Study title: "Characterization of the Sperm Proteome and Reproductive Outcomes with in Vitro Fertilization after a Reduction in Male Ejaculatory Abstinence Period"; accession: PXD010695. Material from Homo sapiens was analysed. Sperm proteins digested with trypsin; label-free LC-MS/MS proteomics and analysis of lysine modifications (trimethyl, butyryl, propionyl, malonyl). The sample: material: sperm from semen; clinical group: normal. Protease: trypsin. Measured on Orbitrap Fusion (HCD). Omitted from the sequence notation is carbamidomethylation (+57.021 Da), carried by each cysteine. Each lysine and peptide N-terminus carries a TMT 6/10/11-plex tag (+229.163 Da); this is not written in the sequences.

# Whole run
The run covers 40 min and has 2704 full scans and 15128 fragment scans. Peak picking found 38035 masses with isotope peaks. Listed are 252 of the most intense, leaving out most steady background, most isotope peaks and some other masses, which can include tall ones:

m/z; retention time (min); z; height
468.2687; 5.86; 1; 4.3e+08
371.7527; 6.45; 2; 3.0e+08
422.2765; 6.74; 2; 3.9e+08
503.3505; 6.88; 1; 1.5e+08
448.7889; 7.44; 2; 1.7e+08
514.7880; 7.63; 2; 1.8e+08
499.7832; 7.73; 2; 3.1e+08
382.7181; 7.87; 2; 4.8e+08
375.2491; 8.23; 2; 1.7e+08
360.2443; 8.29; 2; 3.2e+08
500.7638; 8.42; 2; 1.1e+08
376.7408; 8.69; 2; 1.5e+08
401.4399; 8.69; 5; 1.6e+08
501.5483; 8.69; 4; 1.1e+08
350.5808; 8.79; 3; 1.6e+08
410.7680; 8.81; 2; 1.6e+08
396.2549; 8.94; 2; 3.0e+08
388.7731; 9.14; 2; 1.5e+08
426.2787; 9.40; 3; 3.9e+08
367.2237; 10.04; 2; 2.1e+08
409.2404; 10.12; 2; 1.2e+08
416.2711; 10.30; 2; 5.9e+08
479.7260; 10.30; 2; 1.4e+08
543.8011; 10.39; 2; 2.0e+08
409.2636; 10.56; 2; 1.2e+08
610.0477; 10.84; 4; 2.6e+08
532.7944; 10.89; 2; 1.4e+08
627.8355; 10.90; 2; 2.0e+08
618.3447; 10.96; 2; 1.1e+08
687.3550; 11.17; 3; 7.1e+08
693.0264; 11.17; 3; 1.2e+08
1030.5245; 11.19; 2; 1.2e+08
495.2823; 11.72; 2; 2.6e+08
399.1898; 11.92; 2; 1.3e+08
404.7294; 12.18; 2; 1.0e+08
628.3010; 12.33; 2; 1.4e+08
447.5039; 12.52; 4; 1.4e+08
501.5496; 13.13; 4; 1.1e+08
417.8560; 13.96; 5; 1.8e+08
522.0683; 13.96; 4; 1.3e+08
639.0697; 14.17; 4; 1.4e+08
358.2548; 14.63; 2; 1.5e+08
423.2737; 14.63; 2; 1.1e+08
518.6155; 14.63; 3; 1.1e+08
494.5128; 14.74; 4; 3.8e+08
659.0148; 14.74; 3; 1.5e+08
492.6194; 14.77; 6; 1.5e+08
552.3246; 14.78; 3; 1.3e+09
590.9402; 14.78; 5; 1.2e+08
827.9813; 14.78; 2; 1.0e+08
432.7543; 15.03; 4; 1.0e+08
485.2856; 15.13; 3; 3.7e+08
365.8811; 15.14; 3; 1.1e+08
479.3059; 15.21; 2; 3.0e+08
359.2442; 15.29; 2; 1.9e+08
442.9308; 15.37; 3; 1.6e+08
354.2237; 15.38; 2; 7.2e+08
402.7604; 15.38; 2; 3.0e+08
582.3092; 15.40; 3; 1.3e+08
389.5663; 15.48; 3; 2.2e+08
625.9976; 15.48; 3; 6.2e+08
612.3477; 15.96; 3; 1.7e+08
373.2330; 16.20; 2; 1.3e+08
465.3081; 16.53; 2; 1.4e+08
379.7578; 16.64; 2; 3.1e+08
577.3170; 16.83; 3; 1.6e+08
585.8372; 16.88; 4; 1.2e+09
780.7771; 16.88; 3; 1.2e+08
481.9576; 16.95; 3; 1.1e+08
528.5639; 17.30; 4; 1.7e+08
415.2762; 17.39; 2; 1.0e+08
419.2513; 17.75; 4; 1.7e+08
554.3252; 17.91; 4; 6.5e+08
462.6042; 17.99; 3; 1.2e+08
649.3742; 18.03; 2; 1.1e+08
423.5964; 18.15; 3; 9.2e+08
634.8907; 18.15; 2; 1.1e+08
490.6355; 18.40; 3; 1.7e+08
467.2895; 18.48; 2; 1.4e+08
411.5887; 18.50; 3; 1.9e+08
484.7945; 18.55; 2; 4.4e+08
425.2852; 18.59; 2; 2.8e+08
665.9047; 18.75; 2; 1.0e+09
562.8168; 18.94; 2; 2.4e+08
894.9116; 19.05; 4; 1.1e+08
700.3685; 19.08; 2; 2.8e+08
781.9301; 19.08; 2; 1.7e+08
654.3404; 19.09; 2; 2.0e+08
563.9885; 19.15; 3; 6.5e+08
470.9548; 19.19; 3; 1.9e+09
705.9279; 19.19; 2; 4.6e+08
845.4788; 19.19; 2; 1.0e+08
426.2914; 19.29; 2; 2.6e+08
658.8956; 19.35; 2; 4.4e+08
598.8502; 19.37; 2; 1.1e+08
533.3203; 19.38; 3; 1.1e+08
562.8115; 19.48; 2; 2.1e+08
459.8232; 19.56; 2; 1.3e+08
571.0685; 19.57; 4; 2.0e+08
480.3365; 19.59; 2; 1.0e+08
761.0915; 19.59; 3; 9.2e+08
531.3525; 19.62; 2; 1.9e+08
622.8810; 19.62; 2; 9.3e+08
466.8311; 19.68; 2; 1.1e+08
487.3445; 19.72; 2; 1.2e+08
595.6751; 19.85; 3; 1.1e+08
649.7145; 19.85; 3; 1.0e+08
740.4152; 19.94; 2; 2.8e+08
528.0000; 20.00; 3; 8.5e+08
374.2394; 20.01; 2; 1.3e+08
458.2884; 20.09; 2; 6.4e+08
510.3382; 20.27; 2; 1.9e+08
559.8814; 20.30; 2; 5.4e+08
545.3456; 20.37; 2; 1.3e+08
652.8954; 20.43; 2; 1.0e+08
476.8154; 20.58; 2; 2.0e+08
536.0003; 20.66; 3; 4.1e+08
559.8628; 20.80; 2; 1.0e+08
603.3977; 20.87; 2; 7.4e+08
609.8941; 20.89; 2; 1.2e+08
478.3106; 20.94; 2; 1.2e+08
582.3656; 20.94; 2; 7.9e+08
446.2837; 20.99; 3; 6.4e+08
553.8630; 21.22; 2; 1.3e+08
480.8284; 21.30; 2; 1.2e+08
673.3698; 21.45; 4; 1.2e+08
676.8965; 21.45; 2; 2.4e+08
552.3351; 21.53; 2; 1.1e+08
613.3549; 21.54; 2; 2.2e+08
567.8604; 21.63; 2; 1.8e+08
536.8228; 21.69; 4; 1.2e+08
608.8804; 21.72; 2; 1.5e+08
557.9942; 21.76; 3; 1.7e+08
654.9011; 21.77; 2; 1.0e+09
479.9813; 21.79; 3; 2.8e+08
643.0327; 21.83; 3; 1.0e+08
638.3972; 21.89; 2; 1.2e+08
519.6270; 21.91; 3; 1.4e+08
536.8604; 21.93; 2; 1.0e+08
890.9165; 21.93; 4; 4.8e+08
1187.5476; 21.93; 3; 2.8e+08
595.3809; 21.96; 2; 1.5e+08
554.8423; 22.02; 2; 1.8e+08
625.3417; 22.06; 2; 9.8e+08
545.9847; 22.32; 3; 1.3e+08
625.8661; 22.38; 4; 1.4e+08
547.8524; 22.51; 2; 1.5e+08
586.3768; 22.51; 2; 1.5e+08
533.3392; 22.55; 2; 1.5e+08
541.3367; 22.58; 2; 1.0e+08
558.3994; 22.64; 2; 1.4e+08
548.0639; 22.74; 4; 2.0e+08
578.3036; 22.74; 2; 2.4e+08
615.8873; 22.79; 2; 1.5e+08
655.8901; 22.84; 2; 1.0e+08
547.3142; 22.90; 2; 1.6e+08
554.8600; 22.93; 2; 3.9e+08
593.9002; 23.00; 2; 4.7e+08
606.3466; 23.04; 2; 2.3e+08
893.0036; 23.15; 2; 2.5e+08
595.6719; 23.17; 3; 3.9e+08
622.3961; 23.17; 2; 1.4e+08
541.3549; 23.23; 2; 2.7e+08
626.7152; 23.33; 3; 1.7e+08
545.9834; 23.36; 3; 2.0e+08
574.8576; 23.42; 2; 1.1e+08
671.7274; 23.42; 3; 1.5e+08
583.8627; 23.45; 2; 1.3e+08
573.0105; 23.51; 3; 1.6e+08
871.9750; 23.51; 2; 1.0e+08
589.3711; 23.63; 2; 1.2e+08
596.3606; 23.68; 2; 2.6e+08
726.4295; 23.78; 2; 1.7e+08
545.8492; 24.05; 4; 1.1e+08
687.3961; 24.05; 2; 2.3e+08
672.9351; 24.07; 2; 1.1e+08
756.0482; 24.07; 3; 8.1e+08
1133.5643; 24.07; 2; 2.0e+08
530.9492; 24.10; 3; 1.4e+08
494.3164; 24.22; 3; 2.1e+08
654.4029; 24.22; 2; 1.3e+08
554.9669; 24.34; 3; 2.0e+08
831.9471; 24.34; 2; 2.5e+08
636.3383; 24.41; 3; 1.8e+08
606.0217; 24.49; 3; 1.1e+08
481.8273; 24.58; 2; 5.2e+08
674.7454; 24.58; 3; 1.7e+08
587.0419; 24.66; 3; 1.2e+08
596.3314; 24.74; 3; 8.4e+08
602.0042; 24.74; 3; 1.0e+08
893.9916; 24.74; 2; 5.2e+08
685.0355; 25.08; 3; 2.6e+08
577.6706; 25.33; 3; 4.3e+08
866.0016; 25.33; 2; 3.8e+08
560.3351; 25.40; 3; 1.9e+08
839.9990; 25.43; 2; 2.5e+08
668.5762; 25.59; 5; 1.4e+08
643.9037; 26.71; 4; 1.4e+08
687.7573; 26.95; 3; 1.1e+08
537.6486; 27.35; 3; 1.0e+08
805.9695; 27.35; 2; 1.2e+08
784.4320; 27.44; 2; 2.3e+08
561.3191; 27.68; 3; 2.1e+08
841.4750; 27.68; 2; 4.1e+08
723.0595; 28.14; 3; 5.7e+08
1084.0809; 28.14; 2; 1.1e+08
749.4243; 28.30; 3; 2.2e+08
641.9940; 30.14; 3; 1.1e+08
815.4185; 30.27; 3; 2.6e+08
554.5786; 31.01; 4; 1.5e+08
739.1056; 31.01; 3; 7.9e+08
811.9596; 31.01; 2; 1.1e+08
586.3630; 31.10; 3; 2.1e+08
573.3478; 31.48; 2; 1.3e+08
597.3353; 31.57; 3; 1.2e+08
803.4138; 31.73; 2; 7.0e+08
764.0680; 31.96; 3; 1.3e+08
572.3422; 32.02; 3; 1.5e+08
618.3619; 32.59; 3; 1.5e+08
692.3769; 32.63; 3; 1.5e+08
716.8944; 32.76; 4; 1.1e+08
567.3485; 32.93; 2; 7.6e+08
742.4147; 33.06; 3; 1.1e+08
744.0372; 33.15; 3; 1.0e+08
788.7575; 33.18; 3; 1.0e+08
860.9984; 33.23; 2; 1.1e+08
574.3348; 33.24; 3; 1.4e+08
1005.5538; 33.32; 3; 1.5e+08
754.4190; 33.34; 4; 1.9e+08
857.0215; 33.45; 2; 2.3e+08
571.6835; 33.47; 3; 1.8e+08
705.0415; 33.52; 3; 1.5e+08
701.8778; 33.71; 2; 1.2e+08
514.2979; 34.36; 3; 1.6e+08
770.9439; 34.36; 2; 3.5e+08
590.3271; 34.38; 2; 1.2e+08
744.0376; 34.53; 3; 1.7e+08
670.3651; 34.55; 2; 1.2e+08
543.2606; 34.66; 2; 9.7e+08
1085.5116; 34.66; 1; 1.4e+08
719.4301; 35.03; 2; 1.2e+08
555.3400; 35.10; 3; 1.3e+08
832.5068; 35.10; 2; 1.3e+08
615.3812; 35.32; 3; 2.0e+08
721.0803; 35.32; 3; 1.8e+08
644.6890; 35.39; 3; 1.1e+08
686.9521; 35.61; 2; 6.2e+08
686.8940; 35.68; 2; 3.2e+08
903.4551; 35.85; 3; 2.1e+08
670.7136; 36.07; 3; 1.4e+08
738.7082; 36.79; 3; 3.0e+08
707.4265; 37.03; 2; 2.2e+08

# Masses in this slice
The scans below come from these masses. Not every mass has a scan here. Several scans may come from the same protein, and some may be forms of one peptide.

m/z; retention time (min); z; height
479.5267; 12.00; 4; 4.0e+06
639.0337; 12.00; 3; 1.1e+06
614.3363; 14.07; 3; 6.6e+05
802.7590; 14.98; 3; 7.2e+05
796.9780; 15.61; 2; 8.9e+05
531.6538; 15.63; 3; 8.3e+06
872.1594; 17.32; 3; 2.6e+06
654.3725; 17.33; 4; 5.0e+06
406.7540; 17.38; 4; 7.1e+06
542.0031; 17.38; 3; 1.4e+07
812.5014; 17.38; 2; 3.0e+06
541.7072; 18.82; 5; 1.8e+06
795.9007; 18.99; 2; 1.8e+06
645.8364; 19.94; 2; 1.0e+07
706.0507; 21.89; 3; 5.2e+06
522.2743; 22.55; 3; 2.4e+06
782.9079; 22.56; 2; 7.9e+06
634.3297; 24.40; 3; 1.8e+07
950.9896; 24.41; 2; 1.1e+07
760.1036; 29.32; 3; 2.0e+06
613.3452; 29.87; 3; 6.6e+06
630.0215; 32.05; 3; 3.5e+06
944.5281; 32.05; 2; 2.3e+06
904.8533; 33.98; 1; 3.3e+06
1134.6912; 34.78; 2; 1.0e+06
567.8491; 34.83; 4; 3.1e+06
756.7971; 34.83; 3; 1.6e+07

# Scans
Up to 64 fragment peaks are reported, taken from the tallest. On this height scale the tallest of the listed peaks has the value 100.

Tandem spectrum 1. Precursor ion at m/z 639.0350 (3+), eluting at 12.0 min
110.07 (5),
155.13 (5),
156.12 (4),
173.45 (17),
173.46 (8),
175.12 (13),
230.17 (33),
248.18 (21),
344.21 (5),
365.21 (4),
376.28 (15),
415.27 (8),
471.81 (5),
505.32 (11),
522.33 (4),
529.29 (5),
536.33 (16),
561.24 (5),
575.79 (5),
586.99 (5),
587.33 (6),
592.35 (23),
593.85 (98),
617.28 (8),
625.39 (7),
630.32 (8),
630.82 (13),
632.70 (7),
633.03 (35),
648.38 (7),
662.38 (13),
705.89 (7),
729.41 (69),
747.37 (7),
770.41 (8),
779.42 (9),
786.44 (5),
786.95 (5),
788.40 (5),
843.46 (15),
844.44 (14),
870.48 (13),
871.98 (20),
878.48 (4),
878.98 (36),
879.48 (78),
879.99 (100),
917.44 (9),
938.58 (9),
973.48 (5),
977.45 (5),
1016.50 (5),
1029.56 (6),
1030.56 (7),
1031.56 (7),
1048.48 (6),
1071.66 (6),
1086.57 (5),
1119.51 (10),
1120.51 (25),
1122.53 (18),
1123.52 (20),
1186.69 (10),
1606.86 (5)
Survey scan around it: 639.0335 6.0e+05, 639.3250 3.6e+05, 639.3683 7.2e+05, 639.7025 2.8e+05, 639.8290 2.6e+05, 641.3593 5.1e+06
Fragment matches: imm. H = 110.07, whole tag = 230.17, b1+ = 344.21, y4++ = 365.21, y1+ = 376.28, b3++ = 415.27, b4++ = 471.81, y2+ = 505.32, b5++ = 536.33, y3+ = 592.35, b6++ = 593.85, parent-H2O+++ = 633.03, b7++ = 662.38, b8++ = 705.89, y4+ = 729.41, b9++ = 770.41, y9++ = 786.44, y9++ isotope = 786.95, y5+ = 844.44, y6+ = 973.48, b5+ = 1071.66, y7+ = 1086.57, b6+ = 1186.69
Leading candidate: NQKLEDHSEK
Conf.: very high
Source protein: Ecto-ADP-ribosyltransferase 3 (ART3, Q13508)

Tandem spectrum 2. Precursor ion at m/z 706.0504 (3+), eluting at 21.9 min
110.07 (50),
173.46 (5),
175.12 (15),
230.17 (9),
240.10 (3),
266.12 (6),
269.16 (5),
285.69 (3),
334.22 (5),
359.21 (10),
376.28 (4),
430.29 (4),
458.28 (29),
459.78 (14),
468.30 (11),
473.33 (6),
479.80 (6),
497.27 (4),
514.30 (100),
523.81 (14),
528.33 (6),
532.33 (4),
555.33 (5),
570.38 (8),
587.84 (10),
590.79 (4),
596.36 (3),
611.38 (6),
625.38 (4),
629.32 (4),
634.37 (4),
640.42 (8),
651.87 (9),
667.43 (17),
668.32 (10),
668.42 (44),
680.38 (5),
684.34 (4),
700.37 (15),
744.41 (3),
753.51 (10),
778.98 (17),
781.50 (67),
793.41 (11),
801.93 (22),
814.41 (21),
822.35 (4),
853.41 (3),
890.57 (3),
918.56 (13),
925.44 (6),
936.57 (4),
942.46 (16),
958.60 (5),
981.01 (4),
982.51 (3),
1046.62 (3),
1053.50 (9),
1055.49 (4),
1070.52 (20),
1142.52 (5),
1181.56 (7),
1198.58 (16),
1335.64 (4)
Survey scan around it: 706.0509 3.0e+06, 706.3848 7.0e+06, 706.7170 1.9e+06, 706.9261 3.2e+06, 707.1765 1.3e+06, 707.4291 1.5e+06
Fragment matches: imm. H = 110.07, y1+ = 175.12, whole tag = 230.17, int HQ = 266.12, b1+ = 359.21, a2+ = 430.29, b2+ = 458.28, b6++ = 459.78, y4-NH3+ = 497.27, y4+ = 514.30, b7++ = 523.81, b3+ = 555.33, b8++ = 587.84, y10-H2O++ = 590.79, y5+ = 629.32, a4+ = 640.42, b9++ = 651.87, y11++ = 668.32, b4+ = 668.42, b10++ = 680.38, parent-NH3+++ = 700.37, b11++ = 744.41, a5+ = 753.51, b5+ = 781.50, b12-NH3++ = 793.41, b12++ = 801.93, y7+ = 814.41, a6+ = 890.57, b6+ = 918.56, y8-NH3+ = 925.44, y8+ = 942.46, b7+ = 1046.62, y9-NH3+ = 1053.50, y9+ = 1070.52, y10-NH3+ = 1181.56, y10+ = 1198.58, y11+ = 1335.64
Leading candidate: EVPLLHQQQGQDPLER
Conf.: very high
Source protein: Stabilizer of axonemal microtubules 4 (SAXO4, Q7Z5V6)
Another precursor seems to contribute: EEIKPPPPPLPPHPATPPPK (4+, m/z 706.67): y1+ = 376.28, y2+ = 473.33, y3+ = 570.38, y4+ = 667.43, y7+ = 936.57, b4+ = 958.60

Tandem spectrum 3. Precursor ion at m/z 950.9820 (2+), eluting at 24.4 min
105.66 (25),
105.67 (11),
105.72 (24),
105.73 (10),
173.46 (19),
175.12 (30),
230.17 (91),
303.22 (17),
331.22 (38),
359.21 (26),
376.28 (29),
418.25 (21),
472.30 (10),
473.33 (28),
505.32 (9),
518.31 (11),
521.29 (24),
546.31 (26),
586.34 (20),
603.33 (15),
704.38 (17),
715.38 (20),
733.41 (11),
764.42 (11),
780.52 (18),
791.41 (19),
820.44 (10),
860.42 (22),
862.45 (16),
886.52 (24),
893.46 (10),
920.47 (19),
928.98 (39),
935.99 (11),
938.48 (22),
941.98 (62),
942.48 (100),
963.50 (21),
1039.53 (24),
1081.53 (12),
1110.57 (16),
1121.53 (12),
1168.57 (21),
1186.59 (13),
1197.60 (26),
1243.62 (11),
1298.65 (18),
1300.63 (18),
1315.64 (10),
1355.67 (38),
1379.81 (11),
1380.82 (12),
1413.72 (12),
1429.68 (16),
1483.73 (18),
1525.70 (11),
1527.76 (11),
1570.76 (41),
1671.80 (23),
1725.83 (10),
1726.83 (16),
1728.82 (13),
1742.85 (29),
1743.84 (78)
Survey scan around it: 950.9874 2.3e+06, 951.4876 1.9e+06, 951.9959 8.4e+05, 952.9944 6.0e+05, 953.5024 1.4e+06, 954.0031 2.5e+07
Fragment matches: y1+ = 175.12, whole tag = 230.17, a1+ = 303.22, b1+ = 331.22, b2+ = 418.25, a3+ = 518.31, b3+ = 546.31, b4+ = 603.33, b5+ = 704.38, y7+ = 715.38, b6+ = 791.41, y8+ = 862.45, b7-H2O+ = 920.47, b7+ = 938.48, parent-H2O++ = 941.98, parent-NH3++ = 942.48, y9+ = 963.50, b8+ = 1039.53, y10+ = 1110.57, b9+ = 1186.59, y11+ = 1197.60, b10+ = 1243.62, y12+ = 1298.65, b11+ = 1300.63, y13+ = 1355.67, b12+ = 1413.72, y14+ = 1483.73, b13+ = 1527.76, y15+ = 1570.76
Leading candidate: TSQGTSFTFGGLNQAR
Conf.: high
Source protein: Ecto-ADP-ribosyltransferase 3 (ART3, Q13508)

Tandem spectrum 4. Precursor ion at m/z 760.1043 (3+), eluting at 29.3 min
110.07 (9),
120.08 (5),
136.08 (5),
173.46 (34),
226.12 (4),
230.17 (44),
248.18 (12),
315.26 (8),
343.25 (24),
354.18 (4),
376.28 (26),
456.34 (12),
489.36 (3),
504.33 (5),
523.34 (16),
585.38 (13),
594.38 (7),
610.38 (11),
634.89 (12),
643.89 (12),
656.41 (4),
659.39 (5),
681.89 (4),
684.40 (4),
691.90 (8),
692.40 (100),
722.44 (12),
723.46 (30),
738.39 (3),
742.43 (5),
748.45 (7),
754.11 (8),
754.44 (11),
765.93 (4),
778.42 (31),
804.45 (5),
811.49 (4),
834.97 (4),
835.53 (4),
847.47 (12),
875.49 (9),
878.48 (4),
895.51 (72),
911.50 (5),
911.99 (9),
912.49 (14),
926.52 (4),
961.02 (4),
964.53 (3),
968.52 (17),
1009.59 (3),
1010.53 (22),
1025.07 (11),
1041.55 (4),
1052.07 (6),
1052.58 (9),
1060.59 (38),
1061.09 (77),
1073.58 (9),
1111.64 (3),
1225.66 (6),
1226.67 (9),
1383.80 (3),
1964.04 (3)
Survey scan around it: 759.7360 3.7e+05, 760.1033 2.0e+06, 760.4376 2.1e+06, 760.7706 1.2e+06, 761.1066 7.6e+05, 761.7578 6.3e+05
Fragment matches: imm. F = 120.08, imm. Y = 136.08, whole tag = 230.17, a1+ = 315.26, b1+ = 343.25, y1+ = 376.28, b2+ = 456.34, y2+ = 523.34, b3+ = 585.38, y3+ = 610.38, b6++ = 634.89, y8++ = 684.40, b7++ = 692.40, y4+ = 723.46, b4+ = 748.45, parent-H2O+++ = 754.11, parent-H2O+++ isotope = 754.44, y9++ = 765.93, b9++ = 778.42, b10++ = 834.97, y10++ = 847.47, b11++ = 878.48, y6+ = 895.51, b5+ = 911.50, y11++ = 911.99, y11++ isotope = 912.49, y12++ = 968.52, y7+ = 1010.53, b7+ = 1383.80
Leading candidate: LIEYYKN[Deamidated]GDLSFK
Conf.: very high
Source protein: Glucosamine-6-phosphate deaminase 1 (GNPDA1, P46926)

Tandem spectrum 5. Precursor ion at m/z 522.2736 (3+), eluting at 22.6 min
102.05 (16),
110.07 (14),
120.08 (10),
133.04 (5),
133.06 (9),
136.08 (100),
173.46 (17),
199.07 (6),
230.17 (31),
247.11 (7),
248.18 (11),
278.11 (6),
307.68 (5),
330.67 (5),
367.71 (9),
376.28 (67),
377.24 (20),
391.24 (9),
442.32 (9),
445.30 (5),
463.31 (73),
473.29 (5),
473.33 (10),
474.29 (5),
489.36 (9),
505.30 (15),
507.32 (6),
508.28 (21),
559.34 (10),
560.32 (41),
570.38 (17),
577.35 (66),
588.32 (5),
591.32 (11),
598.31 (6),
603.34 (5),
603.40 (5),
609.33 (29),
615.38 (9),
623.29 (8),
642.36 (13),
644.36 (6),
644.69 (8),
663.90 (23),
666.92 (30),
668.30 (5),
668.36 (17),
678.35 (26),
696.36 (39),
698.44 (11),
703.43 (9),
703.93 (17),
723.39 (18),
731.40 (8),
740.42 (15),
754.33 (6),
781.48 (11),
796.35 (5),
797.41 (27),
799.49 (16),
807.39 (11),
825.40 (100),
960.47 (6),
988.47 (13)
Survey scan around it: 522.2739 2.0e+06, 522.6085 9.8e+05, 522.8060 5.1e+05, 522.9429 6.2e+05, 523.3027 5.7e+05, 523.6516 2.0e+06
Fragment matches: imm. E = 102.05, imm. F = 120.08, imm. Y = 136.08, whole tag = 230.17, int YN = 278.11, y1+ = 376.28, b1+ = 377.24, y2-H2O+ = 445.30, y2+ = 463.31, b2+ = 508.28, y3-H2O+ = 559.34, y3-NH3+ = 560.32, y3+ = 577.35, b3-H2O+ = 591.32, b3+ = 609.33, a4+ = 668.36, b4-H2O+ = 678.35, b4+ = 696.36, y4-NH3+ = 723.39, y4+ = 740.42, a5+ = 797.41, b5-H2O+ = 807.39, b5+ = 825.40, a6+ = 960.47, b6+ = 988.47
Leading candidate: FMTSEYNSK
Conf.: very high
Source protein: Stabilizer of axonemal microtubules 4 (SAXO4, Q7Z5V6)

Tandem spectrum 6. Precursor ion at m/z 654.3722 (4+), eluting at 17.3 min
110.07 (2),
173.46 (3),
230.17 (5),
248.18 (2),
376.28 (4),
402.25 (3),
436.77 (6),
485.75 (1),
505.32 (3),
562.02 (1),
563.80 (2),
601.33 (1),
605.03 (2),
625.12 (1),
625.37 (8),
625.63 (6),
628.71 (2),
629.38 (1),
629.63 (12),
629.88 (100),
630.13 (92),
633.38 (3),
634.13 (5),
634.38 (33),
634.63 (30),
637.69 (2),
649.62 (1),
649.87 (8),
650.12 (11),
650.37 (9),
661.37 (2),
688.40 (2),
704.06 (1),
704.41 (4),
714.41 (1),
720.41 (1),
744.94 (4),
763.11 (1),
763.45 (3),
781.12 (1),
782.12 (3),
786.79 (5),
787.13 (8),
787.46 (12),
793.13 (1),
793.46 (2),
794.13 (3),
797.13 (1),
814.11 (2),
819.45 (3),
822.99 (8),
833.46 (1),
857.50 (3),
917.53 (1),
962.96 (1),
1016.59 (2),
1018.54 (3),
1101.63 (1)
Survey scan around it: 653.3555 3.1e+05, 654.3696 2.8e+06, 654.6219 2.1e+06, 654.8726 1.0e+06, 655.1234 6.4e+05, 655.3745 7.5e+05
Fragment matches: whole tag = 230.17, y1+ = 376.28, b3++ = 402.25, b4-H3PO4++ = 436.77, b4++ = 485.75, y2+ = 505.32, b6++ = 563.80, parent-H3PO4++++ = 629.88, parent-H3PO4++++ isotope = 630.13, y3+ = 633.38, b11+++ = 637.69, parent-H2O++++ = 649.87, parent-NH3++++ = 650.12, parent-NH3++++ isotope = 650.37, b12+++ = 661.37, y8++ = 688.40, b13+++ = 704.06, y4+ = 704.41, y9++ = 744.94, y11++ = 822.99, y5+ = 833.46, y12-H3PO4++ = 857.50, y7+ = 1018.54
Leading candidate: KSES[Phospho]GVLKGQEAQEK
Conf.: high
Source protein: Testis-expressed basic protein 1 (TSBP1, Q5SRN2)

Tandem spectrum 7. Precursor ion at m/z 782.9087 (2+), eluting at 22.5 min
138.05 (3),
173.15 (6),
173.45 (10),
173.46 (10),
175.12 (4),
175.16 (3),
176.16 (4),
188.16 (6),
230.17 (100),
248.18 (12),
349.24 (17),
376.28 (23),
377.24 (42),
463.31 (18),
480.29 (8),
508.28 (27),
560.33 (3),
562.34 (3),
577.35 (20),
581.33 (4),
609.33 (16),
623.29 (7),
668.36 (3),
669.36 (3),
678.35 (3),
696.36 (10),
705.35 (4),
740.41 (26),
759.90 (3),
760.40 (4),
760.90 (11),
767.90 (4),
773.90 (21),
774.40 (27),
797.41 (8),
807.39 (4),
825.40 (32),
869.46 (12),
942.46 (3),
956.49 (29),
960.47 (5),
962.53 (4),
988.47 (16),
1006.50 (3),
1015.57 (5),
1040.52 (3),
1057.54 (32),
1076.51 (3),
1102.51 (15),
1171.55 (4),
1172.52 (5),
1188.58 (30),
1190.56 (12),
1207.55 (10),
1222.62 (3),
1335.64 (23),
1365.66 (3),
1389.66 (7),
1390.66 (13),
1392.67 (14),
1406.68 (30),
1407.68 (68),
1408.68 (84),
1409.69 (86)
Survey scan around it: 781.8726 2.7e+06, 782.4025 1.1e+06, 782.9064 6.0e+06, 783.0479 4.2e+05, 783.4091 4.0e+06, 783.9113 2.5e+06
Same neutral mass as scan 5, in a different charge state and at about the same time. Recurring here: scan 5's b3+, b4+, b5+, b6+, y1+, y2+, y3+ and y4+.
Fragment matches: whole tag = 230.17, a1+ = 349.24, y1+ = 376.28, b1+ = 377.24, y2+ = 463.31, a2+ = 480.29, b2+ = 508.28, y3-NH3+ = 560.33, y3+ = 577.35, a3+ = 581.33, b3+ = 609.33, a4+ = 668.36, b4-H2O+ = 678.35, b4+ = 696.36, y4+ = 740.41, parent-H2O++ = 773.90, parent-NH3++ = 774.40, a5+ = 797.41, b5-H2O+ = 807.39, b5+ = 825.40, y5+ = 869.46, y6+ = 956.49, a6+ = 960.47, b6+ = 988.47, y7+ = 1057.54, b7+ = 1102.51, b8-NH3+ = 1172.52, y8+ = 1188.58
Leading candidate: FMTSEYNSK
Conf.: very high
Source protein: Stabilizer of axonemal microtubules 4 (SAXO4, Q7Z5V6)

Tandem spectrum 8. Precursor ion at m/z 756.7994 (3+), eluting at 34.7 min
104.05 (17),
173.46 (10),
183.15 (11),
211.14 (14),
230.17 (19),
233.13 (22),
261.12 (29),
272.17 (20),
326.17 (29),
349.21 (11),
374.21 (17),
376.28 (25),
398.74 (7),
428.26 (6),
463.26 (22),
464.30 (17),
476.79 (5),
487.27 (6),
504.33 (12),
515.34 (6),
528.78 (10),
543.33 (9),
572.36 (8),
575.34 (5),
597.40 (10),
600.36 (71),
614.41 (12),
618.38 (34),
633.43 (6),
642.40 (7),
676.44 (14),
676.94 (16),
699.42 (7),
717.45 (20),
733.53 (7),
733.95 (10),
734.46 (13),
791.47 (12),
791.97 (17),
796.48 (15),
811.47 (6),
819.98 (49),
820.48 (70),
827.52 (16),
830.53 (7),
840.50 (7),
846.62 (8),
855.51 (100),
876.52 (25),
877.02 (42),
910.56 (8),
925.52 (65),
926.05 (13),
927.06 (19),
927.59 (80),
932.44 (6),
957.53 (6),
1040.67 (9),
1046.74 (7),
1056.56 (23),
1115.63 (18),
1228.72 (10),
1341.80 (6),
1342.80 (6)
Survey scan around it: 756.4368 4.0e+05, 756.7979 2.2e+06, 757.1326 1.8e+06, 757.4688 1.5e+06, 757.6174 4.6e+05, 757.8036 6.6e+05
Fragment matches: whole tag = 230.17, int PYL = 374.21, y1+ = 376.28, y6++ = 464.30, y2+ = 504.33, a3+ = 515.34, b3+ = 543.33, a4+ = 614.41, y3+ = 618.38, b4+ = 642.40, b5+ = 699.42, y4+ = 717.45, a7+ = 827.52, y5+ = 830.53, b7+ = 855.51, y6-NH3+ = 910.56, y6+ = 927.59, y7+ = 1040.67, b9+ = 1115.63, b10+ = 1228.72, b11+ = 1341.80, b11+ isotope = 1342.80
Leading candidate: IAEVGGVPYLLPLVNQK
Conf.: very high
Source protein: Ester hydrolase C11orf54 (C11orf54, Q9H0W9)

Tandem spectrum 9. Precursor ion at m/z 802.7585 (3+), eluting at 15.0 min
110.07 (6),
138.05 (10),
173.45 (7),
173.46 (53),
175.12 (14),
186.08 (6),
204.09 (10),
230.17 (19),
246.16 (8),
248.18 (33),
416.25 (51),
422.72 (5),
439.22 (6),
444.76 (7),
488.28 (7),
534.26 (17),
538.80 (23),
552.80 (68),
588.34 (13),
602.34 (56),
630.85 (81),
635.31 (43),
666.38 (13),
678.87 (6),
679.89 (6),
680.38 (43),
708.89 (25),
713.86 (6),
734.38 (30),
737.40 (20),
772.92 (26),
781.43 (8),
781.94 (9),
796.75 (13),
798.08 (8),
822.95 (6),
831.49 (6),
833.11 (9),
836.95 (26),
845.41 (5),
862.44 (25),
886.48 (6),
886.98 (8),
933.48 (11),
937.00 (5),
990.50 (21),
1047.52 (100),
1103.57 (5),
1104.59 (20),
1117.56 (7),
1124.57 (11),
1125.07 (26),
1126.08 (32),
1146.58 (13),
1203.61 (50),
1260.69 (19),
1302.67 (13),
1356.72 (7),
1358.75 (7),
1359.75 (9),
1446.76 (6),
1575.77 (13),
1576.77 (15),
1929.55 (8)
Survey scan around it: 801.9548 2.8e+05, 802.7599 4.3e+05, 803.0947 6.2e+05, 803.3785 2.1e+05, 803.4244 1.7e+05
Fragment matches: y1+ = 175.12, whole tag = 230.17, b3++ = 416.25, y8-H2O++ = 422.72, b4++ = 444.76, b5++ = 488.28, y5+ = 534.26, b6++ = 552.80, b7++ = 602.34, b8++ = 630.85, y6+ = 635.31, b9++ = 680.38, b10++ = 708.89, y7+ = 734.38, b11++ = 737.40, b12++ = 772.92, parent-H2O+++ = 796.75, b3+ = 831.49, b13++ = 836.95, y8-NH3+ = 845.41, y8+ = 862.44, b14++ = 886.48, b14++ isotope = 886.98, y9+ = 933.48, b15++ = 937.00, y10+ = 990.50, y11+ = 1047.52, b6+ = 1104.59, y12+ = 1146.58, y13+ = 1203.61, b8+ = 1260.69, y14+ = 1302.67, b9+ = 1359.75, y17+ = 1575.77, y17+ isotope = 1576.77
Leading candidate: KEDGSEVGVGGAQVTGSNTR
Conf.: very high
Source protein: Cullin-3 (CUL3, Q13618)

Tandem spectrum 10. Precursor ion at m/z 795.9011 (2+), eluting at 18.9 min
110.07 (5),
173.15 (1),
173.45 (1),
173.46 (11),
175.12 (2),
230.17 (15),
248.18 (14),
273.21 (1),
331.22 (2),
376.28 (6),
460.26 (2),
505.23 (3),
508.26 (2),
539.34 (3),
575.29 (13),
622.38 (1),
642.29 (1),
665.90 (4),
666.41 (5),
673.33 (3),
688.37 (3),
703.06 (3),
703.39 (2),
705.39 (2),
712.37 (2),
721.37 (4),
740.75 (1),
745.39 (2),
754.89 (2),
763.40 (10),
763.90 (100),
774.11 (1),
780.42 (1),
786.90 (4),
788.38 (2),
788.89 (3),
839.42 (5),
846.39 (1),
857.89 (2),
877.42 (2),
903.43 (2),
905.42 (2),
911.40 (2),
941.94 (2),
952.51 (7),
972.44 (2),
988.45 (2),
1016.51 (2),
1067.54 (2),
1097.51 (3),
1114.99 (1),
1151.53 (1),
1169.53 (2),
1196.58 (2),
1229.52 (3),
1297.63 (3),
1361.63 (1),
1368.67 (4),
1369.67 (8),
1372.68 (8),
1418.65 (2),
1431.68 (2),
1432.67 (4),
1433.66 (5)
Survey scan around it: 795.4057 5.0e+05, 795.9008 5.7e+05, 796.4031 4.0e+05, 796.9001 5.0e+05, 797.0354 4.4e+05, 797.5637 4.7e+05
Fragment matches: whole tag = 230.17, b1+ = 331.22, y1+ = 376.28, b2+ = 460.26, y2+ = 539.34, b3+ = 575.29, y3-CH4SO+ = 622.38, b4+ = 688.37, b5+ = 745.39, parent-CH4SO++ = 763.90, parent-H2O++ = 786.90, y5-CH4SO+ = 839.42, a6+ = 877.42, y5+ = 903.43, b6+ = 905.42, y6-CH4SO+ = 952.51, y6+ = 1016.51, y7-CH4SO+ = 1067.54, b8-CH4SO+ = 1151.53, y8-CH4SO+ = 1196.58
Leading candidate: TEDLGCM[Oxidation]YK
Conf.: high
Source protein: Cullin-3 (CUL3, Q13618)

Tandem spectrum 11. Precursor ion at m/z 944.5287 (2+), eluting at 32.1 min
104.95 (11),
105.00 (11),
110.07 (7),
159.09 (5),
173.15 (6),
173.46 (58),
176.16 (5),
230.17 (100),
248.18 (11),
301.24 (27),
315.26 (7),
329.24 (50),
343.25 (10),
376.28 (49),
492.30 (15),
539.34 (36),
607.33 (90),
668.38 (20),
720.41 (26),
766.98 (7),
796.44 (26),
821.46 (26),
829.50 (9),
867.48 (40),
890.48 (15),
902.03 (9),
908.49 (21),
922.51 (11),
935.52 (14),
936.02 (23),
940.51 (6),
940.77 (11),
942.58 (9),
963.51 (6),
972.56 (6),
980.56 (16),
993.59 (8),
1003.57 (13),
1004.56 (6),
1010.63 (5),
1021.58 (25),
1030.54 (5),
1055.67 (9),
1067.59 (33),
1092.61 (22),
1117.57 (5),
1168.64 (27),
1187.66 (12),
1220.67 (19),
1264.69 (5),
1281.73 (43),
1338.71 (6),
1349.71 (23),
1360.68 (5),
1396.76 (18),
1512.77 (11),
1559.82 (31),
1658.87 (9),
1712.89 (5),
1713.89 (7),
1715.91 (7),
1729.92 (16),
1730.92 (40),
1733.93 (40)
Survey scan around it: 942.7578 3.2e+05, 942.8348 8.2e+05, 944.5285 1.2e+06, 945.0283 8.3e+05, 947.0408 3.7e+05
Fragment matches: whole tag = 230.17, a1+ = 301.24, b1+ = 329.24, y1+ = 376.28, b2+ = 492.30, y2+ = 539.34, b3+ = 607.33, y3+ = 668.38, b4+ = 720.41, y4+ = 796.44, b5+ = 821.46, y5+ = 867.48, b6-H2O+ = 890.48, b6+ = 908.49, parent-H2O++ = 935.52, parent-NH3++ = 936.02, y6+ = 980.56, b7-H2O+ = 1003.57, b7+ = 1021.58, y7+ = 1067.59, b8+ = 1092.61, y8+ = 1168.64, b9+ = 1220.67, y9-NH3+ = 1264.69, y9+ = 1281.73, b10+ = 1349.71, y10+ = 1396.76, b11+ = 1512.77, y11+ = 1559.82
Leading candidate: VYDLTSLAQEYK
Conf.: very high
Source protein: Cytochrome b5 domain-containing protein 1 (CYB5D1, Q6P9G0)

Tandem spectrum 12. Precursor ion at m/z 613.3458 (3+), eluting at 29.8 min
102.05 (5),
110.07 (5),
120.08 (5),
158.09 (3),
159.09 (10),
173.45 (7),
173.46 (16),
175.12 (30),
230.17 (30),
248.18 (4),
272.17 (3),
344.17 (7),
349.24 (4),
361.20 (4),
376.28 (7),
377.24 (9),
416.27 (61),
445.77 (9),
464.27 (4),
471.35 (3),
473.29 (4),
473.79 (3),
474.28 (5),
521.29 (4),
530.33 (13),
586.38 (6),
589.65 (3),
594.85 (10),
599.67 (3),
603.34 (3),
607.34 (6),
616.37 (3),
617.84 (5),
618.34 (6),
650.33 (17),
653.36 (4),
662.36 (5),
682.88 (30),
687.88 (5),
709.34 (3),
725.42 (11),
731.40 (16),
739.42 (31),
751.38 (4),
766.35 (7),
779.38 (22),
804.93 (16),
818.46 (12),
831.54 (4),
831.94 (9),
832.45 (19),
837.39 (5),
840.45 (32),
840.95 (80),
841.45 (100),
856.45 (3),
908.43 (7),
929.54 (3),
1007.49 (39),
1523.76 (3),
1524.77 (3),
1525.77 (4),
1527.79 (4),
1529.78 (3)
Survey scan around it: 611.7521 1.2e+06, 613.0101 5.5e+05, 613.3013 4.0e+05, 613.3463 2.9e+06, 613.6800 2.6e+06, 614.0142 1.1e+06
Fragment matches: imm. E = 102.05, imm. F = 120.08, y1-NH3+ = 158.09, imm. W = 159.09, y1+ = 175.12, whole tag = 230.17, y2-NH3+ = 344.17, a1+ = 349.24, y2+ = 361.20, b1+ = 377.24, y4++ = 416.27, b2+ = 464.27, int KL = 471.35, int DK = 473.29, y5++ = 473.79, y3+ = 474.28, b3+ = 521.29, y6++ = 530.33, int LDK = 586.38, y7++ = 594.85, parent-H2O+++ = 607.34, b4+ = 650.33, b8++ = 682.88, y9++ = 687.88, y10++ = 731.40, b9++ = 739.42, a5+ = 751.38, b5+ = 779.38, y4+ = 831.54, b10++ = 832.45, y5-NH3+ = 929.54, b7+ = 1007.49
Leading candidate: FSGEELDKLWR
Conf.: very high
Source protein: Alpha-2-macroglobulin receptor-associated protein (LRPAP1, P30533)

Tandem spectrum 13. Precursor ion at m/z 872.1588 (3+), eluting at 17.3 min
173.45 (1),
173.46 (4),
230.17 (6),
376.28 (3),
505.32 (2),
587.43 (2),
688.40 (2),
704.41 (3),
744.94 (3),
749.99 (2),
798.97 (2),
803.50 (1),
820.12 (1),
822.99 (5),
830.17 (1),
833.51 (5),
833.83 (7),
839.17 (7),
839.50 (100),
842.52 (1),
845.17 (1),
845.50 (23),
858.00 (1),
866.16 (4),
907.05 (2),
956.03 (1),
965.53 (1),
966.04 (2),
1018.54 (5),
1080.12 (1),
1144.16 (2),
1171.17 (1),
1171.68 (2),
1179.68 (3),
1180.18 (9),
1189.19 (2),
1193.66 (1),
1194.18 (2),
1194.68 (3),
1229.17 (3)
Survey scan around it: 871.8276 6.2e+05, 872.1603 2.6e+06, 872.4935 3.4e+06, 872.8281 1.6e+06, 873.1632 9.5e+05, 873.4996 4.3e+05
Same neutral mass as scan 6, at another charge and at about the same time. Recurring here: scan 6's y1+, y2+, y4+, y7+, y8++, y9++ and y11++.
Fragment matches: whole tag = 230.17, y1+ = 376.28, y2+ = 505.32, b1+ = 587.43, y8++ = 688.40, y4+ = 704.41, y9++ = 744.94, b8-H3PO4++ = 749.99, b8++ = 798.97, b3+ = 803.50, y11++ = 822.99, parent-H3PO4+++ = 839.50, b10-H3PO4++ = 842.52, parent-H2O+++ = 866.16, b11-H3PO4++ = 907.05, b11++ = 956.03, y14-H3PO4++ = 965.53, y14-H3PO4++ isotope = 966.04, y7+ = 1018.54
Leading candidate: KSES[Phospho]GVLKGQEAQEK
Conf.: high
Alternative assignments: KS[Phospho]ESGVLKGQEAQEK [very low]
The peaks do not settle the modification site.
Source protein: Testis-expressed basic protein 1 (TSBP1, Q5SRN2)

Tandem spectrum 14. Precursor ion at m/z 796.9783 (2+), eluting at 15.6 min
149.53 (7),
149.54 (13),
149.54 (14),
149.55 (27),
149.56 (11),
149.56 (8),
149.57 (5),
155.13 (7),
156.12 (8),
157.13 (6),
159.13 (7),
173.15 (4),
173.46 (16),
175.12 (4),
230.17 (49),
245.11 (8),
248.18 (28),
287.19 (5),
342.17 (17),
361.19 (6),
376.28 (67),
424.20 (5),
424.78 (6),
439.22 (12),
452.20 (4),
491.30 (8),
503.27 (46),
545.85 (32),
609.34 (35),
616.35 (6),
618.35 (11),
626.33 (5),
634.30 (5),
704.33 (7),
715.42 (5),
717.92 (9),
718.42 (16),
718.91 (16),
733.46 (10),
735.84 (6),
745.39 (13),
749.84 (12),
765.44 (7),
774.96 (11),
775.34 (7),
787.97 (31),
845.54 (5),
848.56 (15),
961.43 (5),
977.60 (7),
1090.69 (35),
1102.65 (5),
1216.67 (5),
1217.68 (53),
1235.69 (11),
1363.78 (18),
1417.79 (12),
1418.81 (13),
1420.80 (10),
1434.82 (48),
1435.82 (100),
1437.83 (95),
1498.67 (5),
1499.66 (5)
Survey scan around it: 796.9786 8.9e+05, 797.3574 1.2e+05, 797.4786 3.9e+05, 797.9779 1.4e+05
Fragment matches: whole tag = 230.17, b1+ = 287.19, y1+ = 376.28, y2+ = 491.30, b3+ = 503.27, y5++ = 545.85, b7++ = 609.34, b4+ = 616.35, int DLEK = 715.42, b5+ = 745.39, parent-H2O++ = 787.97, y3+ = 848.56, y4+ = 977.60, y5+ = 1090.69, b6+ = 1102.65, b7+ = 1217.68
Leading candidate: GTDLEKDK
Conf.: very high
Source protein: Testis-expressed basic protein 1 (TSBP1, Q5SRN2)

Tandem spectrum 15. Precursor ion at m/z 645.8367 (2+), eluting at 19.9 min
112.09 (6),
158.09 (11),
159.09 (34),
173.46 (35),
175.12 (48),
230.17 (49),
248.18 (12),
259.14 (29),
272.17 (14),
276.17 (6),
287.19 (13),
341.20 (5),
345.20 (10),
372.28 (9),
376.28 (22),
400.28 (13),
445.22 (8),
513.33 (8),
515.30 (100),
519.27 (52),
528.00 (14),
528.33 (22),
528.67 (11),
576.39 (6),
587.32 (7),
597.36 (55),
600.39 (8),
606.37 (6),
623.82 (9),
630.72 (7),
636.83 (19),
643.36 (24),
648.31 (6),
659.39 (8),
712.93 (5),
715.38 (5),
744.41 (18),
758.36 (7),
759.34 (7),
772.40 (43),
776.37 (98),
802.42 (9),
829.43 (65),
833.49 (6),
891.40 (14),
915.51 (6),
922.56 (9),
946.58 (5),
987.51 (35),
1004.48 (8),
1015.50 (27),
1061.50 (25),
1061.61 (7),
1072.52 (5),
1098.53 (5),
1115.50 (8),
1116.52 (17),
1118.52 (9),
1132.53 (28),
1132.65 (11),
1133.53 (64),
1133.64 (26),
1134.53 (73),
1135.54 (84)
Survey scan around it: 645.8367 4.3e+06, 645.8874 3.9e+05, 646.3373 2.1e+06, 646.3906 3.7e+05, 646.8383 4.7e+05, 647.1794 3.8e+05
Fragment matches: imm. R-NH3 = 112.09, y1-NH3+ = 158.09, imm. W = 159.09, y1+ = 175.12, whole tag = 230.17, y2-NH3+ = 259.14, y2+ = 276.17, b1+ = 287.19, a2+ = 372.28, b2+ = 400.28, y3-NH3+ = 445.22, b3+ = 515.30, y4+ = 519.27, parent-H2O++ = 636.83, b4+ = 643.36, y5+ = 648.31, a5+ = 744.41, y6-H2O+ = 758.36, y6-NH3+ = 759.34, b5+ = 772.40, y6+ = 776.37, b6+ = 829.43, y7+ = 891.40, a7+ = 987.51, y8+ = 1004.48, b7+ = 1015.50, b8-H2O+ = 1098.53
Leading candidate: GLDQEGWTR
Conf.: very high
Source protein: Stabilizer of axonemal microtubules 4 (SAXO4, Q7Z5V6)
Another precursor seems to contribute: DIEQSIK (2+, m/z 645.89): y1+ = 376.28, y3+ = 576.39, b3+ = 587.32, b4+ = 715.38, b5+ = 802.42, y5+ = 833.49, y6+ = 946.58

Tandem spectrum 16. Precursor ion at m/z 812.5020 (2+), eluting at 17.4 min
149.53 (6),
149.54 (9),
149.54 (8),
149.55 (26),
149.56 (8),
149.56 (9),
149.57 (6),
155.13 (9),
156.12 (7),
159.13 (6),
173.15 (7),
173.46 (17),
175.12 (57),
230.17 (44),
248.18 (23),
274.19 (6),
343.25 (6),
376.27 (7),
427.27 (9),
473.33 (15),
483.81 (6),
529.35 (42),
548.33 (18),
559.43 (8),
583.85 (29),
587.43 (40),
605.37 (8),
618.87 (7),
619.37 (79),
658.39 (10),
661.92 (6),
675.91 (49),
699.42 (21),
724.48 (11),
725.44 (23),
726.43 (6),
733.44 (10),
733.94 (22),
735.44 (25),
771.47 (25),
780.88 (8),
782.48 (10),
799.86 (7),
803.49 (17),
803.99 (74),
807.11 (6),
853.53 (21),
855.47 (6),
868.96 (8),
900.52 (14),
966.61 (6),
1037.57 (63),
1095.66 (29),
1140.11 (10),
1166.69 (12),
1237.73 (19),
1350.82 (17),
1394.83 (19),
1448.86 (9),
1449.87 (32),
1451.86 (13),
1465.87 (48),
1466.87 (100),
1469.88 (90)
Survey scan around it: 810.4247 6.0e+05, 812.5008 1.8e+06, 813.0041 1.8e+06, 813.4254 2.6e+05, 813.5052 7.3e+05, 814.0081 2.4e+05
Fragment matches: y1+ = 175.12, whole tag = 230.17, y2+ = 274.19, y5+ = 529.35, b5++ = 548.33, a1+ = 559.43, b6++ = 583.85, b1+ = 587.43, b7++ = 619.37, y6+ = 658.39, b8++ = 675.91, b2+ = 724.48, b9++ = 725.44, y7+ = 771.47, parent-H2O++ = 803.49, parent-NH3++ = 803.99, b3+ = 853.53, y8+ = 900.52, b4+ = 966.61, y9+ = 1037.57, b5+ = 1095.66, b6+ = 1166.69, b7+ = 1237.73, b8+ = 1350.82, b9+ = 1449.87
Leading candidate: KHEIEAAIVR
Conf.: very high
Source protein: Cullin-3 (CUL3, Q13618)

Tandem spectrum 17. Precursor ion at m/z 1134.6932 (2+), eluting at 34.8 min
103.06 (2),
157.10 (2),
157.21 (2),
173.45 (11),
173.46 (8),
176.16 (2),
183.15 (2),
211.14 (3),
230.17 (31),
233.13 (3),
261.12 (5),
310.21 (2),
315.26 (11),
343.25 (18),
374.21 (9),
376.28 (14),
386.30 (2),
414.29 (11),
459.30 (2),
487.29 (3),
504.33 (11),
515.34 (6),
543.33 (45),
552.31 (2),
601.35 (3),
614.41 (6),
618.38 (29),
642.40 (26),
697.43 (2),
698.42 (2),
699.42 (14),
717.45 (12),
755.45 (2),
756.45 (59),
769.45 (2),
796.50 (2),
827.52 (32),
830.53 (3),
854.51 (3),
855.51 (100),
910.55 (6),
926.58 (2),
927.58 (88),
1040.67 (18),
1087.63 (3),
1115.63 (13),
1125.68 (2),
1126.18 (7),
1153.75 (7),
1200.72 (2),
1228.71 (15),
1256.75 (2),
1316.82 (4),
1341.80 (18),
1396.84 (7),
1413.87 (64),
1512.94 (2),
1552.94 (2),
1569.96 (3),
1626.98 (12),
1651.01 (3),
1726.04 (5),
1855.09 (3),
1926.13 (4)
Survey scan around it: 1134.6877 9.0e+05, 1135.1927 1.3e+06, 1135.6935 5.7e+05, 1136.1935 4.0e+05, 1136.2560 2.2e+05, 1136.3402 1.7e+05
Same neutral mass as scan 8, in a different charge state and at about the same time. Shared peaks include scan 8's b11+, y1+, y2+, y3+, y4+, y5+, y6+ and y7+.
Fragment matches: int VG = 157.10, int LP-CO = 183.15, int LP = 211.14, whole tag = 230.17, int PY-CO = 233.13, int PY = 261.12, int PLV = 310.21, a1+ = 315.26, b1+ = 343.25, int PYL = 374.21, y1+ = 376.28, a2+ = 386.30, b2+ = 414.29, y2+ = 504.33, a3+ = 515.34, b3+ = 543.33, int PLVNQ = 552.31, y3-NH3+ = 601.35, a4+ = 614.41, y3+ = 618.38, b4+ = 642.40, int PYLLPL = 697.43, b5+ = 699.42, y4+ = 717.45, b6+ = 756.45, a7+ = 827.52, y5+ = 830.53, b7+ = 855.51, y6-NH3+ = 910.55, y6+ = 927.58, y7+ = 1040.67, a9+ = 1087.63, b9+ = 1115.63, parent-H2O++ = 1125.68, parent-NH3++ = 1126.18, y8+ = 1153.75, a10+ = 1200.72, b10+ = 1228.71, y9+ = 1316.82, b11+ = 1341.80, y10-NH3+ = 1396.84, y10+ = 1413.87, y11+ = 1512.94, y12-NH3+ = 1552.94, y12+ = 1569.96, y13+ = 1626.98, b14+ = 1651.01, y14+ = 1726.04, y15+ = 1855.09, y16+ = 1926.13
Leading candidate: IAEVGGVPYLLPLVNQK
Conf.: very high
Source protein: Ester hydrolase C11orf54 (C11orf54, Q9H0W9)

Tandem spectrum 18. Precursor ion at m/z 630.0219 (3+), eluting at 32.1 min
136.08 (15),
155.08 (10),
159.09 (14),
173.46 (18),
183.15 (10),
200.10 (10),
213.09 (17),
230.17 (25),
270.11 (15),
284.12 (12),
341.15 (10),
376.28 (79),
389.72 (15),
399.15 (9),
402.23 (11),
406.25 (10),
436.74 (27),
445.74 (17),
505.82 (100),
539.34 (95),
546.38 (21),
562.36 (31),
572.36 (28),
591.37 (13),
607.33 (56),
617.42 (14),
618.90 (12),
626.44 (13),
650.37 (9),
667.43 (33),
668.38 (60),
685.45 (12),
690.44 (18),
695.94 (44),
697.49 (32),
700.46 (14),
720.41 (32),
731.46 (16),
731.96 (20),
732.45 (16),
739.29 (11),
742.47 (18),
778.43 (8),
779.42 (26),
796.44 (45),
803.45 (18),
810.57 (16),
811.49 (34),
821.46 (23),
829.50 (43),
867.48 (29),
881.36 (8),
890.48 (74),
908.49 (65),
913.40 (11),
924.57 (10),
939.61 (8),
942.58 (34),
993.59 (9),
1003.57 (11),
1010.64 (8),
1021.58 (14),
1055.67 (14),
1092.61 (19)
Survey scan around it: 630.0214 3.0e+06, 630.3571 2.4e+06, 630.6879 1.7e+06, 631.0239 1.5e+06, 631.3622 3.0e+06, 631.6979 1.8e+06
The same neutral mass as scan 11, at another charge and at about the same time. Shared peaks include scan 11's b6+, b7+, b8+, y1+, y2+, y3+, y4+ and y5+.
Fragment matches: imm. Y = 136.08, int AQ = 200.10, whole tag = 230.17, y1+ = 376.28, y4-H2O++ = 389.72, y2+ = 539.34, b3+ = 607.33, y3-H2O+ = 650.37, y3+ = 668.38, b4+ = 720.41, y4-H2O+ = 778.43, y4-NH3+ = 779.42, y4+ = 796.44, b5-H2O+ = 803.45, b5+ = 821.46, y5+ = 867.48, b6-H2O+ = 890.48, b6+ = 908.49, b7-H2O+ = 1003.57, b7+ = 1021.58, b8+ = 1092.61
Leading candidate: VYDLTSLAQEYK
Conf.: very high
Source protein: Cytochrome b5 domain-containing protein 1 (CYB5D1, Q6P9G0)
Another precursor seems to contribute: ILGLAIESQDAGIK (3+, m/z 629.38): y3+ = 546.38, y4+ = 617.42, b4+ = 626.44, b5+ = 697.49, b6+ = 810.57, b7+ = 939.61

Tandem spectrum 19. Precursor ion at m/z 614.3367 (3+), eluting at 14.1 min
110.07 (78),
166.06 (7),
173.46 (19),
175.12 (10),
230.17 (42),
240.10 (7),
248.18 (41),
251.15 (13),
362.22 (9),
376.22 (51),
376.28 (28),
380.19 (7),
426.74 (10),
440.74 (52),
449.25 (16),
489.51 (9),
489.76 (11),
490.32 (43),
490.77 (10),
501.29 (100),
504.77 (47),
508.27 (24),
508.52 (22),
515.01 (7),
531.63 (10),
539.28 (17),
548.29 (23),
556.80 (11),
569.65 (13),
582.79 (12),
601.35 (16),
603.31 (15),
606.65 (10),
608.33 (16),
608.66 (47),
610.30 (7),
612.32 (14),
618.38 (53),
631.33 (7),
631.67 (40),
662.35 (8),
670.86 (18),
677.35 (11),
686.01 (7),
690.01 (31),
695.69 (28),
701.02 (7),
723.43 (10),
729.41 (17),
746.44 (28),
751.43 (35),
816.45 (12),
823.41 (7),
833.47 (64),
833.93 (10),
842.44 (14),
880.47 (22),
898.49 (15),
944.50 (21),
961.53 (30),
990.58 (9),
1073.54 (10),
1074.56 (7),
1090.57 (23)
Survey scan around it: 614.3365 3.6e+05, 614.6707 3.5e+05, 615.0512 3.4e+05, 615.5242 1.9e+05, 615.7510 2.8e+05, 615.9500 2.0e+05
Fragment matches: imm. H = 110.07, whole tag = 230.17, int LH = 251.15, b5++ = 376.22, y1+ = 376.28, int LHE = 380.19, b6++ = 440.74, y2+ = 490.32, b3+ = 501.29, b7++ = 504.77, b8-H2O++ = 539.28, b8++ = 548.29, y3-NH3+ = 601.35, b9-H2O++ = 603.31, parent-H2O+++ = 608.33, parent-NH3+++ = 608.66, b9++ = 612.32, y3+ = 618.38, y9++ = 670.86, a5+ = 723.43, y4-NH3+ = 729.41, y4+ = 746.44, b5+ = 751.43, y5-NH3+ = 816.45, y5+ = 833.47, b6+ = 880.47, y6-NH3+ = 944.50, y6+ = 961.53, y7-NH3+ = 1073.54, y7+ = 1090.57
Leading candidate: GVDLHEQSQQNK
Conf.: very high
Source protein: Ras-related protein Rab-5B (RAB5B, P61020)

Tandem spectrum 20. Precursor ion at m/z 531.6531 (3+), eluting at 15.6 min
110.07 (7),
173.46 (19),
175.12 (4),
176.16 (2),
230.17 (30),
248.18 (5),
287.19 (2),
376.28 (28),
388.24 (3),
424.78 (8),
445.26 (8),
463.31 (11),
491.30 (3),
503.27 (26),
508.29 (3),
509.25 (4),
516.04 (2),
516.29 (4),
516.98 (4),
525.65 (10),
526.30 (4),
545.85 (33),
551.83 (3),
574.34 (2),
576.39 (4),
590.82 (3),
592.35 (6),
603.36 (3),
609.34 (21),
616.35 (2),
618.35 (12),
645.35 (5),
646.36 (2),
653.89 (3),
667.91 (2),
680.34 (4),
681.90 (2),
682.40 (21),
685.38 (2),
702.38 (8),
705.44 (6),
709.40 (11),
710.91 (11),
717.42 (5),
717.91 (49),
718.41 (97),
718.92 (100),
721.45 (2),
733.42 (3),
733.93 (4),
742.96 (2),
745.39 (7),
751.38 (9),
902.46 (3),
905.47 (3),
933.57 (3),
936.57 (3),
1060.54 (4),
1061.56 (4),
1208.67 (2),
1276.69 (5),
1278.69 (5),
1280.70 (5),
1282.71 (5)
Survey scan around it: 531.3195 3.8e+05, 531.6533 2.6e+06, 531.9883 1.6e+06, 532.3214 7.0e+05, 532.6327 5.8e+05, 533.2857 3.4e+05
Same neutral mass as scan 14, in a different charge state and at about the same time. Shared peaks include that scan's b1+, b3+, b4+, b5+, b7++, y1+, y2+ and y5++.
Fragment matches: whole tag = 230.17, b1+ = 287.19, y1+ = 376.28, b2+ = 388.24, y3++ = 424.78, y2+ = 491.30, b3+ = 503.27, parent-H2O+++ = 525.65, y5++ = 545.85, b6++ = 551.83, y6++ = 603.36, b7++ = 609.34, b4+ = 616.35, y7++ = 653.89, b5+ = 745.39
Leading candidate: GTDLEKDK
Conf.: very high
Source protein: Testis-expressed basic protein 1 (TSBP1, Q5SRN2)

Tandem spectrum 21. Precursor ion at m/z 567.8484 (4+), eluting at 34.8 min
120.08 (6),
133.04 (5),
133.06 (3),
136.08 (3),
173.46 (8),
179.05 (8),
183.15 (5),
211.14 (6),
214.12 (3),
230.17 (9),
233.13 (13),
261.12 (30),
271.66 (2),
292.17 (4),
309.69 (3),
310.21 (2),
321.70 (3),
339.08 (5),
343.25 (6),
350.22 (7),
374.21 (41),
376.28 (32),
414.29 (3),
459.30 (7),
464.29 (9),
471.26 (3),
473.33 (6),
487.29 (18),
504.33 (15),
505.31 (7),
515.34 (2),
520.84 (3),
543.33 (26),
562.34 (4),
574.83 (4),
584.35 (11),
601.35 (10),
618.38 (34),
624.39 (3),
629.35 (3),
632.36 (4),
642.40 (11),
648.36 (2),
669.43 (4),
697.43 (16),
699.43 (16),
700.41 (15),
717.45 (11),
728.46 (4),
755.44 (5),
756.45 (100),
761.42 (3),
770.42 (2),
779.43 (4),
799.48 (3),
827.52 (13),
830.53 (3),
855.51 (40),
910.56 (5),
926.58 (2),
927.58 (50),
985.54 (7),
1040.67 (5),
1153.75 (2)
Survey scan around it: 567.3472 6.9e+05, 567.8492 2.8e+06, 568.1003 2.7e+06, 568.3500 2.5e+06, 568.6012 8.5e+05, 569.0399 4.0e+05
The same neutral mass as scan 17, at another charge and at about the same time. The peaks in common include that scan's y1+, y2+, y3+, y4+, y5+, y6+, y7+ and y8+.
Fragment matches: imm. Y = 136.08, int LP-CO = 183.15, int LP = 211.14, int VN = 214.12, whole tag = 230.17, int PY-CO = 233.13, int PY = 261.12, y3++ = 309.69, int PLV = 310.21, b1+ = 343.25, int PYL = 374.21, y1+ = 376.28, b2+ = 414.29, y6++ = 464.29, int PYLL = 487.29, y2+ = 504.33, a3+ = 515.34, y7++ = 520.84, b3+ = 543.33, int PYLLP = 584.35, y3-NH3+ = 601.35, y3+ = 618.38, b4-H2O+ = 624.39, b4+ = 642.40, int PYLLPL = 697.43, b5+ = 699.43, y4-NH3+ = 700.41, y4+ = 717.45, b6+ = 756.45, a7+ = 827.52, y5+ = 830.53, b7+ = 855.51, y6-NH3+ = 910.56, y6+ = 927.58, y7+ = 1040.67, y8+ = 1153.75
Leading candidate: IAEVGGVPYLLPLVNQK
Conf.: very high
Source protein: Ester hydrolase C11orf54 (C11orf54, Q9H0W9)

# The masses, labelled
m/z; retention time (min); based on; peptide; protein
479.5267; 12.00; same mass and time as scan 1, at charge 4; NQKLEDHSEK; ART3
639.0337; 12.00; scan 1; NQKLEDHSEK; ART3
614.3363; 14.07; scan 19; GVDLHEQSQQNK; RAB5B
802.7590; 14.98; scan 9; KEDGSEVGVGGAQVTGSNTR; CUL3
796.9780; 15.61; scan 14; GTDLEKDK; TSBP1
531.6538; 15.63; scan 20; GTDLEKDK; TSBP1
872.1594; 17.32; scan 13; KSES[Phospho]GVLKGQEAQEK (site uncertain); TSBP1
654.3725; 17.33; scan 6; KSES[Phospho]GVLKGQEAQEK; TSBP1
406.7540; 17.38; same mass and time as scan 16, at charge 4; KHEIEAAIVR; CUL3
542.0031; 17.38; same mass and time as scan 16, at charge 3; KHEIEAAIVR; CUL3
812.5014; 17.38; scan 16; KHEIEAAIVR; CUL3
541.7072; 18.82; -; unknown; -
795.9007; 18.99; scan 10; TEDLGCM[Oxidation]YK; CUL3
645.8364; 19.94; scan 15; GLDQEGWTR; SAXO4
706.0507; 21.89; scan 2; EVPLLHQQQGQDPLER; SAXO4
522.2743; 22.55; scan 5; FMTSEYNSK; SAXO4
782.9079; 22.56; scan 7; FMTSEYNSK; SAXO4
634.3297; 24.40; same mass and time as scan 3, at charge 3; TSQGTSFTFGGLNQAR; ART3
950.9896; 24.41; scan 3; TSQGTSFTFGGLNQAR; ART3
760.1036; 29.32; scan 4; LIEYYKN[Deamidated]GDLSFK; GNPDA1
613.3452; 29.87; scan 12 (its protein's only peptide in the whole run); FSGEELDKLWR; LRPAP1 (rests on one peptide)
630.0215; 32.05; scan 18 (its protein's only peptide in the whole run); VYDLTSLAQEYK; CYB5D1 (rests on one peptide)
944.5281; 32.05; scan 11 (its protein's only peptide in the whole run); VYDLTSLAQEYK; CYB5D1 (rests on one peptide)
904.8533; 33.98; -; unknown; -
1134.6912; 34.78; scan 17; IAEVGGVPYLLPLVNQK; C11orf54
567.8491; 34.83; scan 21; IAEVGGVPYLLPLVNQK; C11orf54
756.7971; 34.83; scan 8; IAEVGGVPYLLPLVNQK; C11orf54

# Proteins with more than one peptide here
- Scans 1 and 3: 2 peptides of Ecto-ADP-ribosyltransferase 3 (ART3, Q13508). These scans cover residues 164-179 and 286-295 of its 389 residues.
- Scans 2, 5, 7 and 15: 3 peptides of Stabilizer of axonemal microtubules 4 (SAXO4, Q7Z5V6). These scans cover residues 150-165, 174-182 and 356-364 of its 425 residues.
- Scans 6, 13, 14 and 20: 2 peptides of Testis-expressed basic protein 1 (TSBP1, Q5SRN2). These scans cover residues 280-287 and 475-489 of its 563 residues.
- Scans 9, 10 and 16: 3 peptides of Cullin-3 (CUL3, Q13618). These scans cover residues 293-301, 569-588 and 700-709 of its 768 residues.